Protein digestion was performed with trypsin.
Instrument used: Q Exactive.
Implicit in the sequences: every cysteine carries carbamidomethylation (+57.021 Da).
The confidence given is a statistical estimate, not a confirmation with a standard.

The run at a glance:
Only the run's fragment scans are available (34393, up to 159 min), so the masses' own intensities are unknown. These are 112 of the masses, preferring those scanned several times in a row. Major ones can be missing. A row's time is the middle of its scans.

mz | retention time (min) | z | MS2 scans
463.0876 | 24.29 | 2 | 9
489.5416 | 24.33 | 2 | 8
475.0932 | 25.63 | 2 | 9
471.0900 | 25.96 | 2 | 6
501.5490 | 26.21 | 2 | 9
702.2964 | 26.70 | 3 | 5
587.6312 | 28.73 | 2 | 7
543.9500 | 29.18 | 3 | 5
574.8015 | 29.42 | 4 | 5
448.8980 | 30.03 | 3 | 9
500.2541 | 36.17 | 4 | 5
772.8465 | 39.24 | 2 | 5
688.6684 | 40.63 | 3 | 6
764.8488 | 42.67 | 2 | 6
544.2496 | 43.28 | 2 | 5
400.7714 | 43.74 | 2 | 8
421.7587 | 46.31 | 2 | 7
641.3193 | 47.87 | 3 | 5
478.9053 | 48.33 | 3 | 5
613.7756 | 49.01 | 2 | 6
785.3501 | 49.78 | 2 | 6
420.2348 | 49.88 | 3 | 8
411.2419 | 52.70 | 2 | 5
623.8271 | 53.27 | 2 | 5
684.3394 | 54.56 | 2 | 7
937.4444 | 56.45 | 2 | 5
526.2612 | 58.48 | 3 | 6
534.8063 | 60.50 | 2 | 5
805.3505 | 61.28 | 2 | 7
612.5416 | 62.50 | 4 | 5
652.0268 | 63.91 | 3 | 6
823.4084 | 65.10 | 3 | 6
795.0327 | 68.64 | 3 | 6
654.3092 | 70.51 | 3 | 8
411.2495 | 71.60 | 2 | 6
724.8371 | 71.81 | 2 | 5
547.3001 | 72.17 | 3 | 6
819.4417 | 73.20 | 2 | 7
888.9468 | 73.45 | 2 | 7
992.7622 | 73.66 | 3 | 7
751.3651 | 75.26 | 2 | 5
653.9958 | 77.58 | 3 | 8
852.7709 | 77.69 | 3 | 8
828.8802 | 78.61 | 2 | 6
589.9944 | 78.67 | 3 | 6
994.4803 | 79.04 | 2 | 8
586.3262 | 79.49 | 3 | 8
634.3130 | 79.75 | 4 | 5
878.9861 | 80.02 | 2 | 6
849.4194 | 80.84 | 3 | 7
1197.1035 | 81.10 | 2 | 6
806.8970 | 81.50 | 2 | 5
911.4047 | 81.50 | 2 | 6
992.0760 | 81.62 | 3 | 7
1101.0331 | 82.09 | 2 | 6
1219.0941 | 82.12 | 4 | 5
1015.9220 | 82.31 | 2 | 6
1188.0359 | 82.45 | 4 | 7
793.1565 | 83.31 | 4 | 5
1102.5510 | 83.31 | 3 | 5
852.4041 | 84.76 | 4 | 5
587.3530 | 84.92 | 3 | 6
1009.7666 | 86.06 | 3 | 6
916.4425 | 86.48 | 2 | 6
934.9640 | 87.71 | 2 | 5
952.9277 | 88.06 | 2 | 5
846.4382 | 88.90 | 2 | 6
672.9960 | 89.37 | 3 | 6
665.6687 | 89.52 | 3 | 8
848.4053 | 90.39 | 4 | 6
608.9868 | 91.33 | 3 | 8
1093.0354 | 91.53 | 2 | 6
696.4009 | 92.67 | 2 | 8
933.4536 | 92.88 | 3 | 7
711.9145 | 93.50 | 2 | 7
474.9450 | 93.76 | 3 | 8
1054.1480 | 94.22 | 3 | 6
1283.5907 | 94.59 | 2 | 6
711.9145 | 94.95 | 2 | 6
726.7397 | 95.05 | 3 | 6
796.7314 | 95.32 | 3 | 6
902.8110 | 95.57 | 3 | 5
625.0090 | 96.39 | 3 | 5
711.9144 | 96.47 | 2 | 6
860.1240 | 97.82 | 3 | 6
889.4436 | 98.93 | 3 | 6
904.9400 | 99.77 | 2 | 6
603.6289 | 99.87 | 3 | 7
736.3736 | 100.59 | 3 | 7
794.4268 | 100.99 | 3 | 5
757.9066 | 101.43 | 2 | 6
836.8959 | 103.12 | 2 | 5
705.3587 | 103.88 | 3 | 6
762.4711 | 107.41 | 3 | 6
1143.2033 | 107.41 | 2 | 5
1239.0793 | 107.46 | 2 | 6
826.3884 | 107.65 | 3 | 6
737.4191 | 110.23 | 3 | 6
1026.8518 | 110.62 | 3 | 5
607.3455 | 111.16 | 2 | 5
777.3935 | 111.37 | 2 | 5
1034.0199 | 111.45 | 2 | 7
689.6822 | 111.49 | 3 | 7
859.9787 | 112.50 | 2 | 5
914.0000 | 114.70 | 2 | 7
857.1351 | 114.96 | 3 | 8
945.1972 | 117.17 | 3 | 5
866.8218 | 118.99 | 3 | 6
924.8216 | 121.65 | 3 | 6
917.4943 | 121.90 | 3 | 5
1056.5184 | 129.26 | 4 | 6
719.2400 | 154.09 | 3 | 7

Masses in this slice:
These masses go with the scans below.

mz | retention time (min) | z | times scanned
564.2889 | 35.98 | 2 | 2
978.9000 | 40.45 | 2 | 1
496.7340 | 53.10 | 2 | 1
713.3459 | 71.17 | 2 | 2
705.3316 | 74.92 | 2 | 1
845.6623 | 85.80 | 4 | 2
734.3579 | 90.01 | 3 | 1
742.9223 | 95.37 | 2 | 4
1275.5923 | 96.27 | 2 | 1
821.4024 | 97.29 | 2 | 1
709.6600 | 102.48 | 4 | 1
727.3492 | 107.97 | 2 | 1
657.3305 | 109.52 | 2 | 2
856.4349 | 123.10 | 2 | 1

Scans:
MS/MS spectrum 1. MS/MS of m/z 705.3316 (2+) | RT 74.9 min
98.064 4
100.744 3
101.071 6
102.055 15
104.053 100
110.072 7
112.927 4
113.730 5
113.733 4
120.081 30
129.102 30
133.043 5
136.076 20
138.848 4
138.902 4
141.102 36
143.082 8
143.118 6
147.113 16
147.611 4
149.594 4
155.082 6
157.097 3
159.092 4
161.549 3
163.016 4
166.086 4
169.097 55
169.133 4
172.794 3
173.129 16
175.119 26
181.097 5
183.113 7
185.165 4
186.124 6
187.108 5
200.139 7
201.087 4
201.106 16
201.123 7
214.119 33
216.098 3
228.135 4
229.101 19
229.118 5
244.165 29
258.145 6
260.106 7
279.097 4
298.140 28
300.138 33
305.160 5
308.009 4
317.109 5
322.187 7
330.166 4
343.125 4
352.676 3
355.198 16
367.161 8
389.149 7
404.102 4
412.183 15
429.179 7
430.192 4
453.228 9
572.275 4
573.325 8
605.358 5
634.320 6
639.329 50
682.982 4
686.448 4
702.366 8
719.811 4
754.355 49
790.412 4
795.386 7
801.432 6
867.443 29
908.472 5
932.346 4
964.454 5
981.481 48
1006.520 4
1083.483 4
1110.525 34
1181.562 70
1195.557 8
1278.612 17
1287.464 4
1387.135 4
Ion assignments:
| m/z | ion |
|---|---|
| 175.12 | y1 +R |
| 322.19 | y2 +F |
| 453.23 | y3 +M |
| 639.33 | y5 +SV |
| 754.36 | y6 +D |
| 867.44 | y7 +L |
| 981.48 | y8 +N |
| 1110.53 | y9 +E |
| 1181.56 | y10 +A |
| 1278.61 | y11 +P |
| 229.10 | b2 +MP |
| 300.14 | b3 +A |
| 429.18 | b4 +E |
| 305.16 | y2-NH3 |
| 964.45 | y8-NH3 |
| 201.11 | a2 |
| 141.10 | int PA-CO |
| 169.10 | int PA |
| 187.11 | int SV |
| 200.14 | int NL-CO |
| 201.09 | int AE |
| 201.12 | int LD-CO |
| 228.14 | int NL |
| 229.12 | int LD |
| 298.14 | int PAE |
| 412.18 | int PAEN |
| 430.19 | int NLDS |
| 102.06 | E immonium |
| 104.05 | M immonium |
| 120.08 | F immonium |
Ranked matches:
1. MPAENLDSVMFR: confident, 99%

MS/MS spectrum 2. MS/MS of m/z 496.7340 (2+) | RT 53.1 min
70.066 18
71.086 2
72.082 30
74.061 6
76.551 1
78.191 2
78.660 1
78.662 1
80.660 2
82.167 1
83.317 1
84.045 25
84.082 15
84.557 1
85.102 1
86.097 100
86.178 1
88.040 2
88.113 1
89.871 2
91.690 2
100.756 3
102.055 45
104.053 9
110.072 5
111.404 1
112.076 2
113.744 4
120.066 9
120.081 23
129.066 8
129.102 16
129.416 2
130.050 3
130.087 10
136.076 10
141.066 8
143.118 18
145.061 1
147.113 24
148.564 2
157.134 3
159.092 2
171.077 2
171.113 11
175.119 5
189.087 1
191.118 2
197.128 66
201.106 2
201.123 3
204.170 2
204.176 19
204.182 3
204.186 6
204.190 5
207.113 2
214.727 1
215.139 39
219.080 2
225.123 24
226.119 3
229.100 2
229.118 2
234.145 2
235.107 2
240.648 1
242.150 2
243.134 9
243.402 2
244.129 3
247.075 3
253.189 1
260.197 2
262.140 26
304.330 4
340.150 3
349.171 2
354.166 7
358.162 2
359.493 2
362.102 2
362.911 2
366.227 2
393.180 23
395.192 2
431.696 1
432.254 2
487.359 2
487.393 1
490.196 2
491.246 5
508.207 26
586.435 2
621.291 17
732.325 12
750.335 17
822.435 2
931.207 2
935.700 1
Ion assignments:
| m/z | ion |
|---|---|
| 147.11 | y1 +K |
| 262.14 | y2 +D |
| 393.18 | y3 +M |
| 508.21 | y4 +D |
| 621.29 | y5 +L |
| 750.34 | y6 +E |
| 243.13 | b2 +EL |
| 129.10 | y1-H2O |
| 130.09 | y1-NH3 |
| 244.13 | y2-H2O |
| 490.20 | y4-H2O |
| 732.33 | y6-H2O |
| 225.12 | b2-H2O |
| 354.17 | b3-H2O |
| 102.06 | a1 |
| 215.14 | a2 |
| 201.12 | int LD-CO |
| 219.08 | int DM-CO |
| 229.12 | int LD |
| 247.08 | int DM |
| 340.15 | int ELD-H2O |
| 358.16 | int ELD |
| 362.10 | int DMD |
| 84.05 | E-H2O immonium |
| 84.08 | K-NH3 immonium |
| 86.10 | L/I immonium |
| 88.04 | D immonium |
| 104.05 | M immonium |
Ranked matches:
1. ELELDMDK: confident, 99%

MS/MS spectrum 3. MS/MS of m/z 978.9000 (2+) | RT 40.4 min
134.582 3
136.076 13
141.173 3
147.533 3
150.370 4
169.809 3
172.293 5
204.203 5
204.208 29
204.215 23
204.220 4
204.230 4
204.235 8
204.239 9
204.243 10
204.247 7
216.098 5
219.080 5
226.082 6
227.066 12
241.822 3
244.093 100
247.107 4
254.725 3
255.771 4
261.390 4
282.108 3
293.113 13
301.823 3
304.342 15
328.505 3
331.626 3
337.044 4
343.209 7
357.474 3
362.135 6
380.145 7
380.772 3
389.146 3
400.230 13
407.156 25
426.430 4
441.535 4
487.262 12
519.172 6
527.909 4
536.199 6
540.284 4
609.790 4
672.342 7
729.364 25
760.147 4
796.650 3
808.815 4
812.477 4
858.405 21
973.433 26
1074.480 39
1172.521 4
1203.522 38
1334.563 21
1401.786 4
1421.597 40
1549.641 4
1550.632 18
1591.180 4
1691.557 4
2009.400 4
Ion assignments:
| m/z | ion |
|---|---|
| 343.21 | y3 +PAR |
| 400.23 | y4 +G |
| 487.26 | y5 +S |
| 672.34 | y7 +GQ |
| 729.36 | y8 +G |
| 858.41 | y9 +E |
| 973.43 | y10 +D |
| 1074.48 | y11 +T |
| 1203.52 | y12 +E |
| 1334.56 | y13 +M |
| 1421.60 | y14 +S |
| 1550.63 | y15 +E |
| 244.09 | b2 +DQ |
| 407.16 | b3 +Y |
| 536.20 | b4 +E |
| 226.08 | b2-H2O |
| 227.07 | b2-NH3 |
| 389.15 | b3-H2O |
| 519.17 | b4-NH3 |
| 216.10 | a2 |
| 219.08 | int SM |
| 293.11 | int YE |
| 362.14 | int MET |
| 380.15 | int YES |
| 136.08 | Y immonium |
Ranked matches:
1. DQYESMETDEGGQSGPAR: confident, 99%

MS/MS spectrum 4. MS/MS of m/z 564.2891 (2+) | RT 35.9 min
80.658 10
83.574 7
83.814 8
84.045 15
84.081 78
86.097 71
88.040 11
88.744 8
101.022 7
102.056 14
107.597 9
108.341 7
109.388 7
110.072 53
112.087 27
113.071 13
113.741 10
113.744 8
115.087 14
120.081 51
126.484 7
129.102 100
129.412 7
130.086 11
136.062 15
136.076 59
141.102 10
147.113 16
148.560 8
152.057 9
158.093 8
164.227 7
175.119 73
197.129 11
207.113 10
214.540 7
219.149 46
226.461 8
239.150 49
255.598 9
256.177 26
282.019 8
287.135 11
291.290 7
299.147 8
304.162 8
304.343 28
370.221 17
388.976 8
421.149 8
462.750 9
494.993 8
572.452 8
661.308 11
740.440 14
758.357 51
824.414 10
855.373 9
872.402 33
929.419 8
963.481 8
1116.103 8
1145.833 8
Ion assignments:
| m/z | ion |
|---|---|
| 175.12 | y1 +R |
| 304.16 | y2 +E |
| 661.31 | y5 +WGN |
| 758.36 | y6 +P |
| 872.40 | y7 +N |
| 256.18 | b2 +VR |
| 370.22 | b3 +N |
| 824.41 | b7 |
| 158.09 | y1-NH3 |
| 287.14 | y2-NH3 |
| 855.37 | y7-NH3 |
| 239.15 | b2-NH3 |
| 84.05 | E-H2O immonium |
| 102.06 | E immonium |
| 112.09 | R-NH3 immonium |
Ranked matches:
1. VRNPWGNER: confident, 99%

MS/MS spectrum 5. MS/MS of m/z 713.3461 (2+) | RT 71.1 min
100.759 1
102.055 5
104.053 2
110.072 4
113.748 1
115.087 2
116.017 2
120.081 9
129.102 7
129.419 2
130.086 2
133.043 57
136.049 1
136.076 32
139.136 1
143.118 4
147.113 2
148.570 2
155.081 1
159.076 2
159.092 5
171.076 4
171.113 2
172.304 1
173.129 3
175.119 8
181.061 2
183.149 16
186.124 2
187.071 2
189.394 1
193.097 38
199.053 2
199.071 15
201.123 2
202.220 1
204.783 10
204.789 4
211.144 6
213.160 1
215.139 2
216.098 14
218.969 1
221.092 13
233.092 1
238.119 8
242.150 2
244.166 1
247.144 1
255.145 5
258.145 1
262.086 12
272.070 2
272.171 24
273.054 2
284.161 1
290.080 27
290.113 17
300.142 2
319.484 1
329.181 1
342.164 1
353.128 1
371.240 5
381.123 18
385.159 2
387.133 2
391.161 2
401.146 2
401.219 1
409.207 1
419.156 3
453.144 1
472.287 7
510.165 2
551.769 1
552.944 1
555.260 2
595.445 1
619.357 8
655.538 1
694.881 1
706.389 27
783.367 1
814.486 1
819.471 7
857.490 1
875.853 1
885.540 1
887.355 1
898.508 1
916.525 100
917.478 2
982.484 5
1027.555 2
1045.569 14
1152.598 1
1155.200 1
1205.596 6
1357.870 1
Ion assignments:
| m/z | ion |
|---|---|
| 175.12 | y1 +R |
| 272.17 | y2 +P |
| 371.24 | y3 +V |
| 472.29 | y4 +T |
| 619.36 | y5 +F |
| 706.39 | y6 +S |
| 819.47 | y7 +I |
| 916.53 | y8 +P |
| 1045.57 | y9 +E |
| 1205.60 | y10 +C |
| 221.09 | b2 +GY |
| 381.12 | b3 +C |
| 510.17 | b4 +E |
| 255.15 | y2-NH3 |
| 898.51 | y8-H2O |
| 1027.56 | y9-H2O |
| 193.10 | a2 |
| 353.13 | a3 |
| 173.13 | int IS-CO |
| 183.15 | int PI-CO |
| 201.12 | int IS |
| 211.14 | int PI |
| 262.09 | int CE-CO |
| 272.07 | int CE-H2O |
| 290.08 | int CE |
| 387.13 | int CEP |
| 453.14 | int YCE |
| 102.06 | E immonium |
| 120.08 | F immonium |
| 133.04 | C(cam) immonium |
| 136.08 | Y immonium |
Ranked matches:
1. GYCEPISFTVPR: confident, 99%

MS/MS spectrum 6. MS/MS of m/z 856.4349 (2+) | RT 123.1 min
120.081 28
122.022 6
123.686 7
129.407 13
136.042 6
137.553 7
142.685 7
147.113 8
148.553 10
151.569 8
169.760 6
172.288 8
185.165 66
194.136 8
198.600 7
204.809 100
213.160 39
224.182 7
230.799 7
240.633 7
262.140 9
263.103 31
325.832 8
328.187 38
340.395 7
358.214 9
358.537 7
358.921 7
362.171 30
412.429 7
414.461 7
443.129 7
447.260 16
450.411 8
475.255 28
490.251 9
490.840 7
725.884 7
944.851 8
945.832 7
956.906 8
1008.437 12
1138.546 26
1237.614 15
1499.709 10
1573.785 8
Ion assignments:
| m/z | ion |
|---|---|
| 147.11 | y1 +K |
| 262.14 | y2 +D |
| 490.25 | y4 +DI |
| 1138.55 | y9 |
| 1237.61 | y10 +V |
| 1499.71 | y12 +DF |
| 213.16 | b2 +LV |
| 328.19 | b3 +D |
| 475.26 | b4 +F |
| 1008.44 | y8-NH3 |
| 185.17 | a2 |
| 447.26 | a4 |
| 263.10 | int DF |
| 362.17 | int VDF |
| 120.08 | F immonium |
Ranked matches:
1. LVDFVIQFMEDIDK: confident, 99%

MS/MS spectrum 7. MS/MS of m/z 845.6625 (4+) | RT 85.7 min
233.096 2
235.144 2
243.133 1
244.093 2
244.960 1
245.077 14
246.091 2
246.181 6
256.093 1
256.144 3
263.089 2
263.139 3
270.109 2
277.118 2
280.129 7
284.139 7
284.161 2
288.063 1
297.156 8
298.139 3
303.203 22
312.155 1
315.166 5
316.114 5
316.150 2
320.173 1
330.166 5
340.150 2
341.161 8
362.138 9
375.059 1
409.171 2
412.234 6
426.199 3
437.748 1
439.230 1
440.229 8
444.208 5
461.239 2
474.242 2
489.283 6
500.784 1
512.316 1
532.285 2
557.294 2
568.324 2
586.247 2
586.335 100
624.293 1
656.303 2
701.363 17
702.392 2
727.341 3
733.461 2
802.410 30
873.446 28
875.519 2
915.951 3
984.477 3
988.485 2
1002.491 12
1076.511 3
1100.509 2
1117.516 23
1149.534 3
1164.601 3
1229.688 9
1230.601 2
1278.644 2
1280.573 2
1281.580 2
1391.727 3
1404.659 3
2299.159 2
Ion assignments: nothing assigned
Ranked matches: unknown

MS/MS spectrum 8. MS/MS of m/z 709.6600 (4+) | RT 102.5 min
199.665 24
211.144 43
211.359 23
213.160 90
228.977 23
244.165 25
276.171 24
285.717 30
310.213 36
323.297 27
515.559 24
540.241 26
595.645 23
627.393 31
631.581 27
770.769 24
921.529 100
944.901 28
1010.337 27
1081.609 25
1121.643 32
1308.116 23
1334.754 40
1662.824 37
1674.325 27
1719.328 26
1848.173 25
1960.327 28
Ion assignments:
| m/z | ion |
|---|---|
| 244.17 | y2 +PK |
| 627.39 | y5 +LNR |
| 921.53 | y7 +FF |
| 1121.64 | y9 +TV |
| 1334.75 | y12 +GGV |
| 213.16 | b2 +VI |
| 310.21 | int PLV |
Ranked matches:
1. VIFKPLVSEYNPIGGVTVFFLNRPK isolated at M+1: probable, 85%
2. anything else: unlikely, 15%

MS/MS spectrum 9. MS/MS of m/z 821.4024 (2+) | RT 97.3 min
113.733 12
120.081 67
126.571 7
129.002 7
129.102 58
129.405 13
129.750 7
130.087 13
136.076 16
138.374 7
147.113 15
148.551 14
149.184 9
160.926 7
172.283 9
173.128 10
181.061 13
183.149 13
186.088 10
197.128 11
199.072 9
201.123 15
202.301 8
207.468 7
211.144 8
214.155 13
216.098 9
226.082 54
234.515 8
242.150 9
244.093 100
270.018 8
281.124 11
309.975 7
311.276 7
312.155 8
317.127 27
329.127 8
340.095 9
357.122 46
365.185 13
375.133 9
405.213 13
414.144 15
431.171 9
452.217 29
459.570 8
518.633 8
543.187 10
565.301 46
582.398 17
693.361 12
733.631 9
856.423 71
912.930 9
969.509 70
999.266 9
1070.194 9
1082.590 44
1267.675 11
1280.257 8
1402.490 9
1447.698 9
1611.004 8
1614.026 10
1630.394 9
Ion assignments:
| m/z | ion |
|---|---|
| 147.11 | y1 +K |
| 365.19 | y3 +SM |
| 452.22 | y4 +S |
| 565.30 | y5 +L |
| 693.36 | y6 +Q |
| 856.42 | y7 +Y |
| 969.51 | y8 +I |
| 1082.59 | y9 +I |
| 1267.68 | y11 +GQ |
| 244.09 | b2 +EN |
| 375.13 | b3 +M |
| 129.10 | y1-H2O |
| 130.09 | y1-NH3 |
| 226.08 | b2-H2O |
| 357.12 | b3-H2O |
| 414.14 | b4-H2O |
| 543.19 | b5-NH3 |
| 216.10 | a2 |
| 173.13 | int LS-CO |
| 186.09 | int GQ |
| 201.12 | int LS |
| 214.16 | int QI-CO |
| 242.15 | int QI |
| 317.13 | int MGQ |
| 405.21 | int IYQ |
| 431.17 | int NMGQ |
| 136.08 | Y immonium |
Ranked matches:
1. ENMGQIIYQLSSMK: confident, 99%

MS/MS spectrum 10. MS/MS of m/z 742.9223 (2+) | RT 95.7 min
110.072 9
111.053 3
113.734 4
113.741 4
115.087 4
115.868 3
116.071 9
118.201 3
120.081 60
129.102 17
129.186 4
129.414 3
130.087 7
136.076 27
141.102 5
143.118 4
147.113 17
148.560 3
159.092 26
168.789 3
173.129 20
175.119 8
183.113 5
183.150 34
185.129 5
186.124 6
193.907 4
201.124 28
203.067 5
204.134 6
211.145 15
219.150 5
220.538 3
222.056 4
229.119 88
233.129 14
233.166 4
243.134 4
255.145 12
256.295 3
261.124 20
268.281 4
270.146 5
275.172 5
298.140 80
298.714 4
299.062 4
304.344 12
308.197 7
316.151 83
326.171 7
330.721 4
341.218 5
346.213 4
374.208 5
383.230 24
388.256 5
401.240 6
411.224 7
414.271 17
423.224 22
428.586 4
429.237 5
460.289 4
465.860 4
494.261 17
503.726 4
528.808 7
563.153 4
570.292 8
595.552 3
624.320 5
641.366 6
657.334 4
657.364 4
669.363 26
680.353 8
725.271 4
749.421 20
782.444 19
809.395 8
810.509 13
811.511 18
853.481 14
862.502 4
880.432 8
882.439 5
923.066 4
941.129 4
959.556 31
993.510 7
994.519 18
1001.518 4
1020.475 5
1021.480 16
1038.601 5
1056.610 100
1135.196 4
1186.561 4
Ion assignments:
| m/z | ion |
|---|---|
| 147.11 | y1 +K |
| 204.13 | y2 +G |
| 275.17 | y3 +A |
| 388.26 | y4 +L |
| 749.42 | y7 +DFV |
| 862.50 | y8 +I |
| 959.56 | y9 +P |
| 1056.61 | y10 +P |
| 528.81 | y10 2+ |
| 229.12 | b2 +ID |
| 316.15 | b3 +S |
| 429.24 | b4 +L |
| 129.10 | y1-H2O |
| 130.09 | y1-NH3 |
| 186.12 | y2-H2O |
| 1038.60 | y10-H2O |
| 298.14 | b3-H2O |
| 411.22 | b4-H2O |
| 201.12 | a2 |
| 401.24 | a4 |
| 183.15 | int LP-CO |
| 185.13 | int LA |
| 203.07 | int DS |
| 211.15 | int LP |
| 308.20 | int LPP |
| 326.17 | int PID |
| 341.22 | int VLAG |
| 423.22 | int PPID |
| 570.29 | int PPIDF |
| 669.36 | int PPIDFV |
| 120.08 | F immonium |
Ranked matches:
1. IDSLPPIDFVLAGK: confident, 99%

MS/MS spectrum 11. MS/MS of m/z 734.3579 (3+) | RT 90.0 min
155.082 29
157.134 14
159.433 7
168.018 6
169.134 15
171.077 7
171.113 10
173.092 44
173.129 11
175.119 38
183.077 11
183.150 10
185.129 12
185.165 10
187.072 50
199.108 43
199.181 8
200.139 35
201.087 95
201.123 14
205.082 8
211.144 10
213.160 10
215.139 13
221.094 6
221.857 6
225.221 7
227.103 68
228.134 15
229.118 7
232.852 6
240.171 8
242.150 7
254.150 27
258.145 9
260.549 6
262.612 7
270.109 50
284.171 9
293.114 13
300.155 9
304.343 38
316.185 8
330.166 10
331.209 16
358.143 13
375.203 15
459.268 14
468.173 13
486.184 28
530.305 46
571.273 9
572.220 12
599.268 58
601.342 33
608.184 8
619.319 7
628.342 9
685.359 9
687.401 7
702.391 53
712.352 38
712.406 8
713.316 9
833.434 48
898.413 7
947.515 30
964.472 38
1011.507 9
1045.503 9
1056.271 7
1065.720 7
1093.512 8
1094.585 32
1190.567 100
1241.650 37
Ion assignments:
| m/z | ion |
|---|---|
| 175.12 | y1 +R |
| 331.21 | y3 +GV |
| 459.27 | y4 +Q |
| 530.31 | y5 +A |
| 601.34 | y6 +A |
| 702.39 | y7 +T |
| 833.43 | y8 +M |
| 964.47 | y9 +M |
| 1093.51 | y10 +E |
| 1190.57 | y11 +P |
| 201.09 | b2 +EA |
| 300.16 | b3 +V |
| 898.41 | b9 |
| 1011.51 | b10 +L |
| 685.36 | y7-NH3 |
| 183.08 | b2-H2O |
| 173.09 | a2 |
| 254.15 | int VPG |
| 270.11 | int PGD |
| 330.17 | int SEL |
| 358.14 | int PEM |
| 486.18 | int PGDSE |
| 599.27 | int PGDSEL |
Ranked matches:
1. EAVPGDSELLPEMMTAAQGVR: confident, 99%

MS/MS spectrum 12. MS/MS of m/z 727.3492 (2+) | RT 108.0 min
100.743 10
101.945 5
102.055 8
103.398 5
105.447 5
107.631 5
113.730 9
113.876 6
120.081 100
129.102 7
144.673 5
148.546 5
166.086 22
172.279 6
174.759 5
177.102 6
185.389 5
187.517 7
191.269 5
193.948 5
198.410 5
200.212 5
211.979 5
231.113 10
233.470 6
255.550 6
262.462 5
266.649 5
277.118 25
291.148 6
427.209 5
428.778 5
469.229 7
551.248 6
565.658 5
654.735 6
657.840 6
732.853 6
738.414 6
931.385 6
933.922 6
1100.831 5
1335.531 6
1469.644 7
Ion assignments: nothing assigned
Ranked matches: unidentified

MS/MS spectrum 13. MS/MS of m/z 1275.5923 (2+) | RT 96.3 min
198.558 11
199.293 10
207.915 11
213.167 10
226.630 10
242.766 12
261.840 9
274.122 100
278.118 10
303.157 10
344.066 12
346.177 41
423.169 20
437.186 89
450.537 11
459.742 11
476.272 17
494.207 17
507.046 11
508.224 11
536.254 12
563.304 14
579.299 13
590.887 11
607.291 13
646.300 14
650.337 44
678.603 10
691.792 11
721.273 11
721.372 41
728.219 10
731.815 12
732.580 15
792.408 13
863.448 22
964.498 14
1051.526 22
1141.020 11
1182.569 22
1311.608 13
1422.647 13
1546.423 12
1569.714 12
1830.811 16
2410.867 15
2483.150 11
Ion assignments:
| m/z | ion |
|---|---|
| 476.27 | y4 |
| 563.30 | y5 +S |
| 650.34 | y6 +S |
| 721.37 | y7 +A |
| 792.41 | y8 +A |
| 863.45 | y9 +A |
| 964.50 | y10 +T |
| 1051.53 | y11 +S |
| 1182.57 | y12 +M |
| 1311.61 | y13 +E |
| 1830.81 | y17 |
| 274.12 | b2 +LC |
| 437.19 | b3 +Y |
| 536.25 | b4 +V |
| 607.29 | b5 +A |
| 1422.65 | y14-NH3 |
| 579.30 | a5 |
| 423.17 | int CYV |
| 494.21 | int CYVA |
Ranked matches:
1. LCYVALDFEQEMSTAAASSSLEK: confident, 99%

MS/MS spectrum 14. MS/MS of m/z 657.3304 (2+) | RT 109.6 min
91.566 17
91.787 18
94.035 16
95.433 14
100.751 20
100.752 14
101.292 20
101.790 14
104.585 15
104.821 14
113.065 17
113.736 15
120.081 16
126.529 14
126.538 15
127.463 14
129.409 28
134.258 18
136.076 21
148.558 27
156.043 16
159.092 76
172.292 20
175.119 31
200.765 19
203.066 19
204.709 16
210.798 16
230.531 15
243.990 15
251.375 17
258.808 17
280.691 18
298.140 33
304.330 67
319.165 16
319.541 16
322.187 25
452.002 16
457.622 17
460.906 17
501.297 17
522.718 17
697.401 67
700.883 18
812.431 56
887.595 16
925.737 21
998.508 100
Ion assignments:
| m/z | ion |
|---|---|
| 175.12 | y1 +R |
| 322.19 | y2 +F |
| 697.40 | y5 +YLV |
| 812.43 | y6 +D |
| 998.51 | y7 +W |
| 203.07 | b2 +DS |
| 298.14 | b3-H2O |
| 120.08 | F immonium |
| 136.08 | Y immonium |
| 159.09 | W immonium |
Ranked matches:
1. DSIWDYLVFR: confident, 99%

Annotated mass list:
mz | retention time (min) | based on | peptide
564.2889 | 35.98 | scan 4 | VRNPWGNER
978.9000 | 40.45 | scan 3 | DQYESMETDEGGQSGPAR
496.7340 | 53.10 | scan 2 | ELELDMDK
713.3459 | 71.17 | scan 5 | GYCEPISFTVPR
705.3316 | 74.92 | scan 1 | MPAENLDSVMFR
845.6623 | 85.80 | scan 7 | unknown
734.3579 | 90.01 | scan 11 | EAVPGDSELLPEMMTAAQGVR
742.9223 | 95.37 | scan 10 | IDSLPPIDFVLAGK
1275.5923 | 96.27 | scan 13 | LCYVALDFEQEMSTAAASSSLEK
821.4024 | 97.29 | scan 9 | ENMGQIIYQLSSMK
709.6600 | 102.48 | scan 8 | VIFKPLVSEYNPIGGVTVFFLNRPK isolated at M+1
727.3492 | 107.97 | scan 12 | unknown
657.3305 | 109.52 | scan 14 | DSIWDYLVFR
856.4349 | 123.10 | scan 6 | LVDFVIQFMEDIDK